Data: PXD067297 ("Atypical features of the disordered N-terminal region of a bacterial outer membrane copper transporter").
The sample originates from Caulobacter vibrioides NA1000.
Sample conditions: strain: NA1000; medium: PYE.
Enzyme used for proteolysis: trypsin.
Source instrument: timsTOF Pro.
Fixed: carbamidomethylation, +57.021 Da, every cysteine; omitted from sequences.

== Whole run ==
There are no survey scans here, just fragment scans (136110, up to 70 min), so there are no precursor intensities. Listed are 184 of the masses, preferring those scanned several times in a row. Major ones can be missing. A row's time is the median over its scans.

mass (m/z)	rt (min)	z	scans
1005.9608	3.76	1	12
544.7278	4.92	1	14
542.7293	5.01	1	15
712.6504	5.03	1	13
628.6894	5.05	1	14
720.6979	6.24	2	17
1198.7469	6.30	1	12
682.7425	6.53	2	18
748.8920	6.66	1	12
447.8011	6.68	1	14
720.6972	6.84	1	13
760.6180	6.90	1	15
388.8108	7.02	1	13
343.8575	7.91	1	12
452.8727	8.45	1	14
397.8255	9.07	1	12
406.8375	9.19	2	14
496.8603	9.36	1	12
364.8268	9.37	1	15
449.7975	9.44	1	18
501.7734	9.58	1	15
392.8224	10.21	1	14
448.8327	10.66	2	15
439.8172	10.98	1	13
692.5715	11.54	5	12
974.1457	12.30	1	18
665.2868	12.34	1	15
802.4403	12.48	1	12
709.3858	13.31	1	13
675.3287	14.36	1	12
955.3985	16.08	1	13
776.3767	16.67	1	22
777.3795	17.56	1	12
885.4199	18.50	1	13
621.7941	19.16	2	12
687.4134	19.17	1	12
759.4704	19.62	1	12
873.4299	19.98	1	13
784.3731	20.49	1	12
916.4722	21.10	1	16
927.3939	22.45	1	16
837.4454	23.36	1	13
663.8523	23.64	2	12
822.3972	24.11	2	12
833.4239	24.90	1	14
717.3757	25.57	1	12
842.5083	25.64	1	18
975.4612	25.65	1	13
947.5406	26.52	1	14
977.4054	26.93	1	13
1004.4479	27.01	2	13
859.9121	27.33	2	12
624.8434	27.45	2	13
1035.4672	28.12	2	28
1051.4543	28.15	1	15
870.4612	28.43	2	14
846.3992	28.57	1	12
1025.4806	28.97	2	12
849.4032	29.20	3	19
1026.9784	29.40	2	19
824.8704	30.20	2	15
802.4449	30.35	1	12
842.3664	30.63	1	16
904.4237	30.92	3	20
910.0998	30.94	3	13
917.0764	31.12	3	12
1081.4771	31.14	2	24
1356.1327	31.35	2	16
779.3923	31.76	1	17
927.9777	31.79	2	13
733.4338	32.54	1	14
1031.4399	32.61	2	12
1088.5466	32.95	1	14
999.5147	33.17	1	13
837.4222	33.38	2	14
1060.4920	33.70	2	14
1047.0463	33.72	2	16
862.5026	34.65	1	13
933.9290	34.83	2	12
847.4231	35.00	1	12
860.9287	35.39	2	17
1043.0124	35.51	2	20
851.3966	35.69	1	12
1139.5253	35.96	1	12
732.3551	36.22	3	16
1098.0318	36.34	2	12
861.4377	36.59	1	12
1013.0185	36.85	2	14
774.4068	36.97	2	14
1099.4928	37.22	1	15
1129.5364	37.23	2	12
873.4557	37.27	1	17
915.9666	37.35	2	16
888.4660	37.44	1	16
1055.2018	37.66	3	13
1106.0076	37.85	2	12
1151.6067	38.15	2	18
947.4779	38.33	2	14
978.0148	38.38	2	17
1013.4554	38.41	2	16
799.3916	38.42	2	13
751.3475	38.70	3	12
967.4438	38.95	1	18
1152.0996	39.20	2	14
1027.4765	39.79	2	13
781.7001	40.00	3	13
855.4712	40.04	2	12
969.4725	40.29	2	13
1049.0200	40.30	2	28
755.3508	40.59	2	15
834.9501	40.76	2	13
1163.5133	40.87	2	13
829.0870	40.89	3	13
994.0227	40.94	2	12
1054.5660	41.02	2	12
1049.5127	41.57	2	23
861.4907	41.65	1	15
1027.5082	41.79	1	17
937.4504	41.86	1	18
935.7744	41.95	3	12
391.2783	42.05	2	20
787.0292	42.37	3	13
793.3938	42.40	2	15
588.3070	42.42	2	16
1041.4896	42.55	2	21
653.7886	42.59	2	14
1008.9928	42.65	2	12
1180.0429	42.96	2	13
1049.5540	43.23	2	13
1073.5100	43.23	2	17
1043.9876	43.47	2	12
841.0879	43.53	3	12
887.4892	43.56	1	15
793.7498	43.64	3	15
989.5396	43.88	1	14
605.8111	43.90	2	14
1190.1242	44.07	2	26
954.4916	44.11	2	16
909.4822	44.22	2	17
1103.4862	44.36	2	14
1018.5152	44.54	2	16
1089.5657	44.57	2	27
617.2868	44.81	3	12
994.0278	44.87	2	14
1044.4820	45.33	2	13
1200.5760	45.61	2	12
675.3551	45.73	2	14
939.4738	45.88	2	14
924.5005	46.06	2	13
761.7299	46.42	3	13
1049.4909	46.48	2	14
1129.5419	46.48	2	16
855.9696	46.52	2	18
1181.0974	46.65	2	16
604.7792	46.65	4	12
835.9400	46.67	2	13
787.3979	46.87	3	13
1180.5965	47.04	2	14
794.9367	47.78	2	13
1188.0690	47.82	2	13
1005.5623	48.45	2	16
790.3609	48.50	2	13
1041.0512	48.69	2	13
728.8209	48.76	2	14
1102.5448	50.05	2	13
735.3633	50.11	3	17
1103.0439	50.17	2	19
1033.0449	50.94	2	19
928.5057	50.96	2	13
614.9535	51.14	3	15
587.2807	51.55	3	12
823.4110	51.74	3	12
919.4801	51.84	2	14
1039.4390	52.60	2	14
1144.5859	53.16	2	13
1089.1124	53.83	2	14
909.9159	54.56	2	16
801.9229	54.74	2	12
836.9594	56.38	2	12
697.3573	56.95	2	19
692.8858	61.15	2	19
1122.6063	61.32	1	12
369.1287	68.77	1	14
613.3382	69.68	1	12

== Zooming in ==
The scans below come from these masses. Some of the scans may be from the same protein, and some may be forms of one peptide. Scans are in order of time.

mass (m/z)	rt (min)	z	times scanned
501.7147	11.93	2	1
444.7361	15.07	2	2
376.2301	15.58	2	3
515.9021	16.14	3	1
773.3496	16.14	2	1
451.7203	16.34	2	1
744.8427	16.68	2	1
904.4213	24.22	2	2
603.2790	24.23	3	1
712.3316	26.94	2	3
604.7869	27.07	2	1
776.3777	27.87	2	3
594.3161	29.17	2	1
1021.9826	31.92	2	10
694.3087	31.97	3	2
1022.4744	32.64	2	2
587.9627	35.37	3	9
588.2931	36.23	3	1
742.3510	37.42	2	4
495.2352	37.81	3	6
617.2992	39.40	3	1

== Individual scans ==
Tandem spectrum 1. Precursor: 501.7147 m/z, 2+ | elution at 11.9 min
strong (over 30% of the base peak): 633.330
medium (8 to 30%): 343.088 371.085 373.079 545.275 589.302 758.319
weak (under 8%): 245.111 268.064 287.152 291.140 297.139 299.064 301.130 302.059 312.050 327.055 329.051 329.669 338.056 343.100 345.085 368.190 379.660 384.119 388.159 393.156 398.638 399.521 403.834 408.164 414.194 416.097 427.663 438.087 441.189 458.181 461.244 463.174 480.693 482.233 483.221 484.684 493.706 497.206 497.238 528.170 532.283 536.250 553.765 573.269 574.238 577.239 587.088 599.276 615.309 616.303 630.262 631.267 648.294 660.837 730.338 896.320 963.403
Annotation: 245.111: y2 +PE, 301.130: b2 +YH, 388.159: b3 +S, 630.262: b6 +ANG, 758.319: b7 +Q, 379.660: b7 2+, 441.189: b4-H2O
Potential peptides:
* YHSANGQPE, outside chance, 35%
Protein: Acetylornithine aminotransferase 2 (argD2, Q9A652), if the peptide is right

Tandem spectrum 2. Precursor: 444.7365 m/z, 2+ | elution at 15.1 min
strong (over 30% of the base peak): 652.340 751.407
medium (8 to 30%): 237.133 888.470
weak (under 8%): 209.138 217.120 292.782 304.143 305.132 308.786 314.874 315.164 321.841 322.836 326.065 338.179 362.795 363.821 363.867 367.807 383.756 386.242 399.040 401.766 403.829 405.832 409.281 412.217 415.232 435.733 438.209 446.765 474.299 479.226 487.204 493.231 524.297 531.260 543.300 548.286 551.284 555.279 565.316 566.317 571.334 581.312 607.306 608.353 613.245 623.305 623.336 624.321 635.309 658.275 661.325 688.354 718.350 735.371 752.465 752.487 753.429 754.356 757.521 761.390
Annotation: 338.179: y2 +YR, 565.316: y4 +NI, 652.340: y5 +S, 751.407: y6 +V, 237.133: b2 +HV, 438.209: b4 +SN, 551.284: b5 +I, 548.286: y4-NH3, 635.309: y5-NH3, 209.138: a2, 435.733: p-H2O 2+, 888.470: p, 315.164: internal SNI
Potential peptides:
* HVSNIYR, probable, 95%
Protein: Acetylornithine aminotransferase 2 (argD2, Q9A652)

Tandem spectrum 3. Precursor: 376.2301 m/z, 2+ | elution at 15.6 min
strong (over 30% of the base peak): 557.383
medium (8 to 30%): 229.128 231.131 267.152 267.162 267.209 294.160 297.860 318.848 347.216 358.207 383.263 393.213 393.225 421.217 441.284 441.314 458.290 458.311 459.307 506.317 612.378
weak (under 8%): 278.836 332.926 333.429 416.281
Annotation: nothing assigned
Potential peptides: unidentified

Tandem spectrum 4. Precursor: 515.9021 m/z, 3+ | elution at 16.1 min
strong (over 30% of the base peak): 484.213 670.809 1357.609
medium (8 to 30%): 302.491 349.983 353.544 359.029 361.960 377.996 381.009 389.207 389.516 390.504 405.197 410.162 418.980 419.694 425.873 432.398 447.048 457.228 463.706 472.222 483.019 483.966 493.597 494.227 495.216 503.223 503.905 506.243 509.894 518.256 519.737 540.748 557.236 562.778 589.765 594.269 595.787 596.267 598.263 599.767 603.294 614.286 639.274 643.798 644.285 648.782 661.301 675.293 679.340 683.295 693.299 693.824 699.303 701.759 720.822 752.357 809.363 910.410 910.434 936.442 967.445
Annotation: 457.228: y4, 809.363: y7 +SQH, 405.197: y7 2+, 910.410: y8 +T, 506.243: y9 2+ +T, 643.798: y12 2+ +TSS, 1357.609: y13 +A, 540.748: y10-H2O 2+, 670.809: y13-NH3 2+, 720.822: y14-H2O 2+, 661.301: b13-H2O 2+, 509.894: p-H2O 3+
Potential peptides:
* STATSSTTSQHHIMG, uncertain, 45%
Protein: Acetylornithine aminotransferase 2 (argD2, Q9A652), if the peptide is right

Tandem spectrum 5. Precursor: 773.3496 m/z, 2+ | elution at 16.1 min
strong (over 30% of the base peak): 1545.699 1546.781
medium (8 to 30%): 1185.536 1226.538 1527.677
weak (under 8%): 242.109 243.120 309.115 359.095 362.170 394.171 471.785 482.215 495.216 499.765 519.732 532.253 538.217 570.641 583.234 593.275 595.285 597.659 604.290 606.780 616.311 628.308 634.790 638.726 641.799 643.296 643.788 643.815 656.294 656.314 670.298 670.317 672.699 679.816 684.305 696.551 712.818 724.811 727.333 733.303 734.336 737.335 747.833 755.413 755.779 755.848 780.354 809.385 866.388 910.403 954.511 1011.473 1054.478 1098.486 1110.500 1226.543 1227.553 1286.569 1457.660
Annotation: 809.385: y7, 910.403: y8 +T, 1011.473: y9 +T, 1098.486: y10 +S, 1185.536: y11 +S, 593.275: y11 2+, 1286.569: y12 +T, 643.788: y12 2+, 737.335: b8, 1226.538: b12, 670.317: b13 2+ +I, 634.790: y12-H2O 2+, 670.298: y13-H2O 2+, 242.109: b3-H2O, 727.333: b14-NH3 2+, 1545.699: p
Potential peptides:
* STATSSTTSQHHIMG, secure, 99%
Protein: Acetylornithine aminotransferase 2 (argD2, Q9A652)

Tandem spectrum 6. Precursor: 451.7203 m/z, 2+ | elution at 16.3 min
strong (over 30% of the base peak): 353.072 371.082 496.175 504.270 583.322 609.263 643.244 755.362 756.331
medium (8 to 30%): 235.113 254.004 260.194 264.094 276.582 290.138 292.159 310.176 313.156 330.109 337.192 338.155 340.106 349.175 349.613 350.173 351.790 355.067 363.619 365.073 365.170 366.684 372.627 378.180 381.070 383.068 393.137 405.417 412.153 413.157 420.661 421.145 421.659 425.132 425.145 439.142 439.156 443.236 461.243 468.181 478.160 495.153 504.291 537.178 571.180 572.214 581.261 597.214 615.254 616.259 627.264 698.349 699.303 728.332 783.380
Annotation: 260.194: y2 +IK, 583.322: y5 +HDA, 292.159: y5 2+, 698.349: y6 +D, 755.362: y7 +G, 378.180: y7 2+, 572.214: b5, 643.244: b6 +A, 756.331: b7 +I, 728.332: a7, 439.156: internal DHDA
Potential peptides:
* FGDHDAIK, secure, 98%
Protein: Acetylornithine aminotransferase 2 (argD2, Q9A652)

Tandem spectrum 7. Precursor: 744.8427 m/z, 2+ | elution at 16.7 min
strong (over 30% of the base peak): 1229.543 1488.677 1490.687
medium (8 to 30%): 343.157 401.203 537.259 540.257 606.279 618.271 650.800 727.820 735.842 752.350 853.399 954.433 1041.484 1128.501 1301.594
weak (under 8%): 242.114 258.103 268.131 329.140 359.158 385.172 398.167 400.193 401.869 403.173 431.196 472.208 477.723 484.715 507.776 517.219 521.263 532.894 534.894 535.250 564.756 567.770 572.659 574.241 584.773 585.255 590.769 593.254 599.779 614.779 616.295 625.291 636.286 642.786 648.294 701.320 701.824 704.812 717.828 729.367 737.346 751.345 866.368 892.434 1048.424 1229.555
Compared with scan 5, the neutral mass is about 57.01 Da lighter. The peaks in common include that scan's b8. Shifted by that mass, divided by the ion's charge: scan 5's y8 to 853.399 (y7 here), y10 to 1041.484 (y9 here), y11 to 1128.501 (y10 here), y11 2+ to 564.756 (y10 2+ here), y12 to 1229.555 (y11 here).
Annotation: 537.259: y4, 752.350: y6 +SQ, 853.399: y7 +T, 954.433: y8 +T, 477.723: y8 2+, 1041.484: y9 +S, 1128.501: y10 +S, 564.756: y10 2+, 1229.555: y11 +T, 650.800: y12 2+ +A, 701.320: y13 2+ +T, 636.286: b7, 737.346: b8 +T, 648.294: y5-NH3, 606.279: y11-H2O 2+, 242.114: b3-H2O, 343.157: b4-H2O, 517.219: b6-H2O, 618.271: b7-H2O, 735.842: p-H2O 2+, 1488.677: p, 701.824: y13 2+ 13C
Potential peptides:
* STATSSTTSQHHIM, secure, 99%
Protein: Acetylornithine aminotransferase 2 (argD2, Q9A652)

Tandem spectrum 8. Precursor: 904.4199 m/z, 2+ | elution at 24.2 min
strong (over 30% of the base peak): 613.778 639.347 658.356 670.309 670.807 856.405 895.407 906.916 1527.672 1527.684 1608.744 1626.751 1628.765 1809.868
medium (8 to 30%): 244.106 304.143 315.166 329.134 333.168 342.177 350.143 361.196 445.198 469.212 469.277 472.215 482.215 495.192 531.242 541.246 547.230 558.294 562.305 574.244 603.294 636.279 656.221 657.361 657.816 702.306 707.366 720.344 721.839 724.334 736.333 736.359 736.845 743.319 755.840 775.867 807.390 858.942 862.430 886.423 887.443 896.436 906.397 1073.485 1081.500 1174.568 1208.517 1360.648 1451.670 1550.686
Compared with scan 5, the neutral mass is about 262.14 Da heavier. Shared peaks include that scan's b13 2+. Moved by the same mass, divided by the ion's charge: scan 5's y10 to 1360.648 (y12 here), y11 2+ to 724.334 (y13 2+ here).
Annotation: 469.212: y4, 856.405: y7 +HHI, 1360.648: y12, 724.334: y13 2+ +S, 636.279: b7, 613.778: b12 2+, 670.309: b13 2+ +I, 1527.684: b15 +MG, 1626.751: b16 +V, 1208.517: b12-H2O, 755.840: b15-NH3 2+, 1608.744: b16-H2O, 895.407: p-H2O 2+, 670.807: b13 2+ 13C
Potential peptides:
* STATSSTTSQHHIMGVY, secure, 98%
Protein: Acetylornithine aminotransferase 2 (argD2, Q9A652)

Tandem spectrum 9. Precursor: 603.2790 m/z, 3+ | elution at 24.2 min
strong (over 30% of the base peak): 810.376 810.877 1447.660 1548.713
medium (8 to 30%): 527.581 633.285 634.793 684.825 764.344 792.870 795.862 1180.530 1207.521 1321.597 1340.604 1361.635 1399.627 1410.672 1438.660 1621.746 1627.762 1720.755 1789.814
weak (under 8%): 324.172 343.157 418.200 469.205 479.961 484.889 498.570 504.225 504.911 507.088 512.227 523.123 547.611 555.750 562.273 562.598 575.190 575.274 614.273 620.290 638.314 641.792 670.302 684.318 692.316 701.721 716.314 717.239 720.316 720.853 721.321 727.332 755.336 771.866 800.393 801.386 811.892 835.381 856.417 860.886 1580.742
The same neutral mass as scan 8, in a different charge state and at about the same time. Shared peaks include that scan's b13 2+, y4 and y7.
Annotation: 469.205: y4, 856.417: y7 +HHI, 1447.660: y13, 1548.713: y14 +T, 810.376: y15 2+ +A, 860.886: y16 2+ +T, 670.302: b13 2+, 764.344: b15 2+ +MG, 801.386: y15-H2O 2+, 343.157: b4-H2O, 1321.597: b13-H2O, 727.332: b14-NH3 2+, 755.336: b15-H2O 2+, 810.877: y15 2+ 13C
Potential peptides:
* STATSSTTSQHHIMGVY, favoured, 75%
Protein: Acetylornithine aminotransferase 2 (argD2, Q9A652), if the peptide is right

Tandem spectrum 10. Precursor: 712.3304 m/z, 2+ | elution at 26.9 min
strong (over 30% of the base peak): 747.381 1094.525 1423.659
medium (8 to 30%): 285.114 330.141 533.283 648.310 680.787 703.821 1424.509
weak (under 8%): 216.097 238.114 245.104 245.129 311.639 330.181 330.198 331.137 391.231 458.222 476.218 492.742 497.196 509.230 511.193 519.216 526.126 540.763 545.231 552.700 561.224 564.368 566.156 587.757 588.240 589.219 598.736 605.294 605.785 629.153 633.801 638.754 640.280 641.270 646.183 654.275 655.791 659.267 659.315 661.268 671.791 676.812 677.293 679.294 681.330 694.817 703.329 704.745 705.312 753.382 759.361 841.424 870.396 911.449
Annotation: 533.283: y5, 648.310: y6 +D, 747.381: y7 +V, 1094.525: y10 +PSY, 676.812: y13 2+ +SGN, 216.097: b3 +ASG, 330.141: b4 +N, 677.293: b7 +PSY, 497.196: b6-NH3, 703.329: p-H2O 2+, 703.821: p-NH3 2+, 1423.659: p
Potential peptides:
* ASGNPSYVDGFGPR, probable, 85%
Protein: Acetylornithine aminotransferase 2 (argD2, Q9A652)

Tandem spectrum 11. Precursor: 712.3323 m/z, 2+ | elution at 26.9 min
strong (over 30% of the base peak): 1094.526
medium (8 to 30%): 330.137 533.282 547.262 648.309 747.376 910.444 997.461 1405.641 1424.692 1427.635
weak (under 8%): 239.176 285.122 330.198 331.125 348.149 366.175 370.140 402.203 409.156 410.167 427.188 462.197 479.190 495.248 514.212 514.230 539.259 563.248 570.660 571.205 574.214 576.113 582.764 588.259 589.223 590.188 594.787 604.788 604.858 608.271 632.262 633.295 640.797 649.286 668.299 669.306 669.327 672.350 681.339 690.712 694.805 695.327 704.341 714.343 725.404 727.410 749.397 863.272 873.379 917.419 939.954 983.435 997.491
Same precursor as scan 10 and at about the same time. The peaks in common include scan 10's b4, y5, y6, y7 and y10.
Annotation: 533.282: y5, 648.309: y6 +D, 747.376: y7 +V, 910.444: y8 +Y, 997.461: y9 +S, 1094.526: y10 +P, 604.788: y11 2+ +N, 633.295: y12 2+ +G, 330.137: b4, 427.188: b5 +P, 514.230: b6 +S, 539.259: y10-NH3 2+, 668.299: y13-NH3 2+, 410.167: b5-NH3, 873.379: b9-H2O, 462.197: internal NPSY
Potential peptides:
* ASGNPSYVDGFGPR, secure, 99%
Protein: Acetylornithine aminotransferase 2 (argD2, Q9A652)

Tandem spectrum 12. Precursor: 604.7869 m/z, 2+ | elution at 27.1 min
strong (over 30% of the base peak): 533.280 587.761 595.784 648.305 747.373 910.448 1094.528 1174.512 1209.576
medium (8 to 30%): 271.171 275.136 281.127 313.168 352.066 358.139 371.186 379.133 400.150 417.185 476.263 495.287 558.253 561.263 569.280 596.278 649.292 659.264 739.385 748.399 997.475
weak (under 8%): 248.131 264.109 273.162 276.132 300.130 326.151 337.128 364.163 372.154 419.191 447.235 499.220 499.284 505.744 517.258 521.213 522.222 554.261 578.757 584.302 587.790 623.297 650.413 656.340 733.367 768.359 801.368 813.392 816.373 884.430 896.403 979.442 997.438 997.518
Compared with scan 10, the neutral mass is about 215.09 Da lighter. The peaks in common include that scan's y5, y6, y7 and y10.
Annotation: 476.263: y4, 533.280: y5 +G, 648.305: y6 +D, 747.373: y7 +V, 910.448: y8 +Y, 997.475: y9 +S, 1094.528: y10 +P, 561.263: b5, 281.127: b3-H2O, 659.264: b6-NH3, 595.784: p-H2O 2+, 596.278: p-NH3 2+, 419.191: internal VDGF
Potential peptides:
* NPSYVDGFGPR, secure, 99%
Protein: Acetylornithine aminotransferase 2 (argD2, Q9A652)

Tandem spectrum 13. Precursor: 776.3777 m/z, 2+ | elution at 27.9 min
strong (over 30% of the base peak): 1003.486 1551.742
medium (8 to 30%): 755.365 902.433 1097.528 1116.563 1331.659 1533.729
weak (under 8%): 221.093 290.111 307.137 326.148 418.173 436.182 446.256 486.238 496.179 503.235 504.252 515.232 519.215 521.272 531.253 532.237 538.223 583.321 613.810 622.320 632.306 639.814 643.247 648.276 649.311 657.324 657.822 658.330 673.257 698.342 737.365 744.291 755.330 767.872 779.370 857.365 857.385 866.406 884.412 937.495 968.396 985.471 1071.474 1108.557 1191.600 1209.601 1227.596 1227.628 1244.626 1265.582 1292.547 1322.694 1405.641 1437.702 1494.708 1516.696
Relative to scan 6, this peptide measures about 649.31 Da heavier. Recurring here: scan 6's y5, y6 and y7. Moved by the same mass: that scan's b6 to 1292.547 (b12 here), b7 to 1405.641 (b13 here).
Annotation: 446.256: y4, 583.321: y5 +H, 698.342: y6 +D, 755.365: y7 +G, 902.433: y8 +F, 1003.486: y9 +T, 1116.563: y10 +L, 1244.626: y11 +Q, 1331.659: y12 +S, 1494.708: y13 +Y, 221.093: b2 +GY, 436.182: b4 +SQ, 1292.547: b12, 1405.641: b13 +I, 737.365: y7-H2O, 884.412: y8-H2O, 985.471: y9-H2O, 1227.596: y11-NH3, 613.810: y11-H2O 2+, 657.324: y12-H2O 2+, 657.822: y12-NH3 2+, 290.111: b3-H2O, 418.173: b4-H2O, 531.253: b5-H2O, 532.237: b5-NH3, 632.306: b6-H2O, 779.370: b7-H2O, 767.872: p-NH3 2+, 1551.742: p
Potential peptides:
* GYSQLTFGDHDAIK, secure, 99%
Protein: Acetylornithine aminotransferase 2 (argD2, Q9A652)

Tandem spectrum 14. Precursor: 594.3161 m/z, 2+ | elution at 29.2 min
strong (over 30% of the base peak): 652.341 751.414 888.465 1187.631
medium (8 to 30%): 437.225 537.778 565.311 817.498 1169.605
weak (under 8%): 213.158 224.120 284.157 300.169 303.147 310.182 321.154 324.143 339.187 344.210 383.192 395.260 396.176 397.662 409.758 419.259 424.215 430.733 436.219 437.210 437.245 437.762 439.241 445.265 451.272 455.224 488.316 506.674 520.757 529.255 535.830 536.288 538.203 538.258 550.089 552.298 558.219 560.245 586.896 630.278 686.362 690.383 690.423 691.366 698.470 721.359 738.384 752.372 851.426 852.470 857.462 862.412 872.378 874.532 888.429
Compared with scan 2, the neutral mass is about 299.16 Da heavier. Recurring here: that scan's y4, y5 and y6. Moved by the same mass: scan 2's b2 to 536.288 (b4 here).
Annotation: 451.272: y3 +IYR, 565.311: y4 +N, 652.341: y5 +S, 751.414: y6 +V, 888.465: y7 +H, 537.778: y8 2+ +W, 300.169: b2 +LW, 437.225: b3 +H, 536.288: b4 +V, 321.154: y2-NH3, 436.219: y7-NH3 2+, 529.255: y8-NH3 2+, 1187.631: p, 324.143: internal WH
Potential peptides:
* LWHVSNIYR, secure, 99%
Protein: Acetylornithine aminotransferase 2 (argD2, Q9A652)

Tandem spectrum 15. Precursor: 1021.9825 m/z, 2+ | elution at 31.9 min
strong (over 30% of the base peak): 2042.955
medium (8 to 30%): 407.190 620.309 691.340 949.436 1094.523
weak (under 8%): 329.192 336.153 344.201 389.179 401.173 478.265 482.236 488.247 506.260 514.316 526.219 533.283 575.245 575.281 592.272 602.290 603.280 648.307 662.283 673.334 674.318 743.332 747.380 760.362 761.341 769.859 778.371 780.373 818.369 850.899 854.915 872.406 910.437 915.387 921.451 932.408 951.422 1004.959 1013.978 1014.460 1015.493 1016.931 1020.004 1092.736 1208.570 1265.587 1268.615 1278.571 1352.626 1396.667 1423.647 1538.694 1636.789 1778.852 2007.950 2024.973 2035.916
Against scan 11, the neutral mass is about 619.30 Da heavier. Shared peaks include scan 11's y5, y6, y7, y8 and y10. Moved by the same mass: that scan's b4 to 949.436 (b10 here).
Annotation: 329.192: y3 +GPR, 533.283: y5 +GF, 648.307: y6 +D, 747.380: y7 +V, 910.437: y8 +Y, 1094.523: y10 +PS, 1208.570: y11 +N, 1265.587: y12 +G, 1352.626: y13 +S, 1423.647: y14 +A, 1636.789: y16 +VN, 1778.852: y18 +AA, 336.153: b3 +TYA, 407.190: b4 +A, 506.260: b5 +V, 620.309: b6 +N, 691.340: b7 +A, 778.371: b8 +S, 949.436: b10 +GN, 389.179: b4-H2O, 488.247: b5-H2O, 602.290: b6-H2O, 603.280: b6-NH3, 673.334: b7-H2O, 674.318: b7-NH3, 760.362: b8-H2O, 761.341: b8-NH3, 818.369: b9-NH3, 932.408: b10-NH3, 1278.571: b13-H2O, 478.265: a5, 2042.955: p
Potential peptides:
* TYAAVNASGNPSYVDGFGPR, secure, 99%
Protein: Acetylornithine aminotransferase 2 (argD2, Q9A652)

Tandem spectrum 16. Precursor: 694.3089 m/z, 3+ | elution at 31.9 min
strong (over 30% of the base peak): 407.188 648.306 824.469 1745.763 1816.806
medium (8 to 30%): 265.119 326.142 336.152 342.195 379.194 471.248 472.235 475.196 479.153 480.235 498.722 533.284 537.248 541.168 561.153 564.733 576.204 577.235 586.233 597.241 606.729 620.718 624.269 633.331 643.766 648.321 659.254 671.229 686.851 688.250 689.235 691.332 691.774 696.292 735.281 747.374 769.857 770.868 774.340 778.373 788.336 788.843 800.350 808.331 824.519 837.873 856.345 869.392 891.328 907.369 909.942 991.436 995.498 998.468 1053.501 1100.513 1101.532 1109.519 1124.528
Annotation: nothing assigned
Potential peptides: none found

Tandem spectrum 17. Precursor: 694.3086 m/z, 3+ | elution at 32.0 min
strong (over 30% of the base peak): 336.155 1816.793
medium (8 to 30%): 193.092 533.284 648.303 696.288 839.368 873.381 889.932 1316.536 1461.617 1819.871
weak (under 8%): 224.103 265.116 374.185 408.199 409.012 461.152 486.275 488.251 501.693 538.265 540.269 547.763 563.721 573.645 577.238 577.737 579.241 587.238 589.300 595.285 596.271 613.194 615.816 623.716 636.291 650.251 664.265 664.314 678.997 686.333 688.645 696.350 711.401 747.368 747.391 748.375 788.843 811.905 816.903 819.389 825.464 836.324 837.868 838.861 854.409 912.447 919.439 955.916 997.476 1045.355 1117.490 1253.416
Annotation: nothing assigned
Potential peptides: none found

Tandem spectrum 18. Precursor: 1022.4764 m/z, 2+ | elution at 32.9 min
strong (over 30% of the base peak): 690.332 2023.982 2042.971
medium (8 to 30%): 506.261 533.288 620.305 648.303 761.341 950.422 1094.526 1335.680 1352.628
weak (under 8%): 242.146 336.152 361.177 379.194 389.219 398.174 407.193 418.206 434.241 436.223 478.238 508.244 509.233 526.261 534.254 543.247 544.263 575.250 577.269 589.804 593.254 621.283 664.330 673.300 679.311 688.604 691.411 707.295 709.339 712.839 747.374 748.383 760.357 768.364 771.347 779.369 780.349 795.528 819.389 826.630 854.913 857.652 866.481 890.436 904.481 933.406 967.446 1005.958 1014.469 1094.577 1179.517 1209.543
Compared with scan 15, this peptide measures about 0.99 Da heavier. Shared peaks include that scan's b3, b4, b5, y5, y6, y7, y10 and y13. Shifted by that mass: scan 15's b6 to 621.283, b8 to 779.369, b10 to 950.422.
Annotation: 533.288: y5, 648.303: y6 +D, 747.374: y7 +V, 1094.526: y10 +PSY, 1352.628: y13 +SGN, 819.389: y16 2+ +VN[+0.9840]A, 854.913: y17 2+ +A, 890.436: y18 2+ +A, 336.152: b3 +TYA, 407.193: b4 +A, 506.261: b5 +V, 621.283: b6 +N[+0.9840], 779.369: b8 +AS, 950.422: b10 +GN, 761.341: b8-H2O, 933.406: b10-NH3
Potential peptides:
* TYAAVN[+0.9840]ASGNPSYVDGFGPR, probable, 90%
* TYAAVNASGN[+0.9840]PSYVDGFGPR, outside chance, 5%
Protein: Acetylornithine aminotransferase 2 (argD2, Q9A652)

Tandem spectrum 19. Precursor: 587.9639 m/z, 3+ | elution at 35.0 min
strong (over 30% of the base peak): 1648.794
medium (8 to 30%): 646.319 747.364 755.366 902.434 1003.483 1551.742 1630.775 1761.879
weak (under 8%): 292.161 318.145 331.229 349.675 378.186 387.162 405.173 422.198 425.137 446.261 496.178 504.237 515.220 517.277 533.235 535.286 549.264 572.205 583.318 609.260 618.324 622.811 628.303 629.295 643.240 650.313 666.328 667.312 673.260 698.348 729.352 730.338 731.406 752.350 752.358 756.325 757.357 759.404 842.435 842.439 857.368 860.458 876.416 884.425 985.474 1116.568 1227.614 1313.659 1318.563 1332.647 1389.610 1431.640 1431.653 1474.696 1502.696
Relative to scan 13, the neutral mass is about 210.13 Da heavier. Recurring here: scan 13's y4, y5, y6, y7, y8, y9 and y10. Shifted by that mass: that scan's b4 to 646.319 (b6 here), b12 to 1502.696 (b14 here).
Annotation: 331.229: y3 +AIK, 446.261: y4 +D, 583.318: y5 +H, 292.161: y5 2+, 698.348: y6 +D, 349.675: y6 2+, 755.366: y7 +G, 378.186: y7 2+, 902.434: y8 +F, 1003.483: y9 +T, 1116.568: y10 +L, 622.811: y11 2+ +Q, 666.328: y12 2+ +S, 1551.742: y14 +GY, 1648.794: y15 +P, 646.319: b6, 759.404: b7 +L, 860.458: b8 +T, 1431.653: b13, 1502.696: b14 +A, 884.425: y8-H2O, 985.474: y9-H2O, 1227.614: y11-NH3, 1313.659: y12-H2O, 1630.775: y15-H2O, 628.303: b6-H2O, 629.295: b6-NH3, 842.439: b8-H2O, 618.324: a6, 731.406: a7, 1474.696: a14, 1761.879: p, 318.145: internal PGY, 405.173: internal PGYS, 533.235: internal PGYSQ
Potential peptides:
* LPGYSQLTFGDHDAIK, secure, 99%
Protein: Acetylornithine aminotransferase 2 (argD2, Q9A652)

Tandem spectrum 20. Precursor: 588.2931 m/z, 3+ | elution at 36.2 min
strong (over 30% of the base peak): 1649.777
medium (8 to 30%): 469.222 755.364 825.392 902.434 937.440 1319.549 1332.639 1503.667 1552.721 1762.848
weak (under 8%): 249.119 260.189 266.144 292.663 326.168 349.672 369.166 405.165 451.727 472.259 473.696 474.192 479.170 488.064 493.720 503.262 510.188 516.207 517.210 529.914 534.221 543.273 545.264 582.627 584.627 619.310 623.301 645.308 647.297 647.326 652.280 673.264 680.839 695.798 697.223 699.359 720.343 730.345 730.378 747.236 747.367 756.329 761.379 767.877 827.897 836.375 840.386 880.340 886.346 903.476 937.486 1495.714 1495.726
Relative to scan 19, the neutral mass is about 0.99 Da heavier. Recurring here: that scan's y6 2+, y7 and y8. Moved by the same mass, divided by the ion's charge: scan 19's b6 to 647.297, b14 to 1503.667, y11 2+ to 623.301, y14 to 1552.721, y15 to 1649.777.
Annotation: 349.672: y6 2+, 755.364: y7 +G, 902.434: y8 +F, 623.301: y11 2+ +Q[+0.9840]LT, 1332.639: y12 +S, 1495.714: y13 +Y, 1552.721: y14 +G, 1649.777: y15 +P, 825.392: y15 2+, 647.297: b6, 1503.667: b14, 619.310: a6, 1762.848: p, 534.221: internal PGYSQ[+0.9840]
Potential peptides:
* LPGYSQ[+0.9840]LTFGDHDAIK, secure, 98%
Protein: Acetylornithine aminotransferase 2 (argD2, Q9A652)

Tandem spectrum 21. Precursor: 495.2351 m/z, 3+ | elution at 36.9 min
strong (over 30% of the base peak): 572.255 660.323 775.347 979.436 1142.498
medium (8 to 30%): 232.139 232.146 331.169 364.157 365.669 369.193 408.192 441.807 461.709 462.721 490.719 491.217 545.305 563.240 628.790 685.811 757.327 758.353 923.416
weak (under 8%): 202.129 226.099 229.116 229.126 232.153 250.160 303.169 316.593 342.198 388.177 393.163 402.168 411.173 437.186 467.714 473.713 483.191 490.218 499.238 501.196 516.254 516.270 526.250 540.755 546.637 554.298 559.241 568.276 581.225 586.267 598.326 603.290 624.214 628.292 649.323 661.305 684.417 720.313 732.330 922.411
Annotation: 232.139: y2 +GR, 369.193: y3 +H, 516.270: y4 +F, 603.290: y5 +S, 660.323: y6 +G, 775.347: y7 +D, 388.177: y7 2+, 922.411: y8 +F, 461.709: y8 2+, 979.436: y9 +G, 490.218: y9 2+, 1142.498: y10 +Y, 628.292: y11 2+ +I, 685.811: y12 2+ +D, 229.116: b2 +ID, 342.198: b3 +I, 499.238: y4-NH3, 586.267: y5-NH3, 757.327: y7-H2O, 563.240: y10-NH3 2+, 628.790: y11 2+ 13C
Potential peptides:
* IDIYGFDGSFHGR, secure, 99%
Protein: Acetylornithine aminotransferase 2 (argD2, Q9A652)

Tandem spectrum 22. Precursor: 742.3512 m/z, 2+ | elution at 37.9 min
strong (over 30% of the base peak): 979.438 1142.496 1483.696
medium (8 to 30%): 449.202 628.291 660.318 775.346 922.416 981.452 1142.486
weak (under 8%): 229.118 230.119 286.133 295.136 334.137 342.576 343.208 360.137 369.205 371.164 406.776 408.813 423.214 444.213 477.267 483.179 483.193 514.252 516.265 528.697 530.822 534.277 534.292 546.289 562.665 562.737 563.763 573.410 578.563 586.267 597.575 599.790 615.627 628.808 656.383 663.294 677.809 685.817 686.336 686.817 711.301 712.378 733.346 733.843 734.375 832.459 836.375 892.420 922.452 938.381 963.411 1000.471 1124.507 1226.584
Same neutral mass as scan 21, in a different charge state. Recurring here: that scan's y4, y6, y7, y8, y9, y10, y11 2+ and y12 2+.
Annotation: 369.205: y3 +HGR, 516.265: y4 +F, 660.318: y6 +GS, 775.346: y7 +D, 922.416: y8 +F, 979.438: y9 +G, 1142.496: y10 +Y, 628.291: y11 2+ +I, 685.817: y12 2+ +D, 229.118: b2 +ID, 586.267: y5-NH3, 1124.507: y10-H2O, 733.346: p-H2O 2+, 733.843: p-NH3 2+, 1483.696: p, 449.202: internal DIYG
Potential peptides:
* IDIYGFDGSFHGR, secure, 99%
Protein: Acetylornithine aminotransferase 2 (argD2, Q9A652)

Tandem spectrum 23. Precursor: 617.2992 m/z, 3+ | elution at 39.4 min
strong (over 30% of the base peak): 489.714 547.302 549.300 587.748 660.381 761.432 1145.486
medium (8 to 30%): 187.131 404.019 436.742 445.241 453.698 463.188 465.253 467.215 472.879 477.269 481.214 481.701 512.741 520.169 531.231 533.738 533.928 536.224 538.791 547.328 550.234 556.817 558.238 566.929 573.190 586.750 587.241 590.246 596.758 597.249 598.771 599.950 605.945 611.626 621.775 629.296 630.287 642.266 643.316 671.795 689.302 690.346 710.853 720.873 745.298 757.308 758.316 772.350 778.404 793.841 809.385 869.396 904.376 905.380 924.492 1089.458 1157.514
Annotation: 547.302: y5, 660.381: y6 +L, 761.432: y7 +T, 445.241: y8 2+ +Q, 710.853: y13 2+, 757.308: b7, 904.376: b8 +F, 1089.458: b10 +GQ, 436.742: y8-NH3 2+, 465.253: y9-NH3 2+, 536.224: b10-H2O 2+, 586.750: b11-H2O 2+, 587.241: b11-NH3 2+, 611.626: p-NH3 3+
Potential peptides:
* TDGRPDDFGQTLAMIGR, probable, 90%
Protein: ADP-heptose--LPS heptosyltransferase (CCNA_01103, A0A0H3C7B3)

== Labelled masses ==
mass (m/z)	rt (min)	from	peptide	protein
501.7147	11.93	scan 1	YHSANGQPE (only a guess)	argD2, if the peptide is right
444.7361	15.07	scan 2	HVSNIYR	argD2
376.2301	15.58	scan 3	unassigned	-
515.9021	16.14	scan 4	STATSSTTSQHHIMG (only a guess)	argD2, if the peptide is right
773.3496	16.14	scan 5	STATSSTTSQHHIMG	argD2
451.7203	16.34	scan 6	FGDHDAIK	argD2
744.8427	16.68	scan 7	STATSSTTSQHHIM	argD2
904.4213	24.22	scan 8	STATSSTTSQHHIMGVY	argD2
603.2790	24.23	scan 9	STATSSTTSQHHIMGVY (uncertain)	argD2, if the peptide is right
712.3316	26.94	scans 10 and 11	ASGNPSYVDGFGPR	argD2
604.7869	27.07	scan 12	NPSYVDGFGPR	argD2
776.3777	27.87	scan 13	GYSQLTFGDHDAIK	argD2
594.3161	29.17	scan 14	LWHVSNIYR	argD2
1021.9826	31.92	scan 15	TYAAVNASGNPSYVDGFGPR	argD2
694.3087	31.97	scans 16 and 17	unassigned	-
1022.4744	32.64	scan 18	TYAAVN[+0.9840]ASGNPSYVDGFGPR (site uncertain)	argD2
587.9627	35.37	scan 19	LPGYSQLTFGDHDAIK	argD2
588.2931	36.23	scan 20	LPGYSQ[+0.9840]LTFGDHDAIK	argD2
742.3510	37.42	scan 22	IDIYGFDGSFHGR	argD2
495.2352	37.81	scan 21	IDIYGFDGSFHGR	argD2
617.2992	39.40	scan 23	TDGRPDDFGQTLAMIGR	ADP-heptose--LPS heptosyltransferase (A0A0H3C7B3)

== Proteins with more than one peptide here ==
- Scans 2, 5, 6, 7, 8, 10, 11, 12, 13, 14, 15, 18, 19, 20, 21 and 22: 12 peptides of Acetylornithine aminotransferase 2 (argD2, Q9A652). These scans cover residues 2-18, 71-79 and 129-177 of its 405 residues. Scans 1, 4 and 9 may belong here too.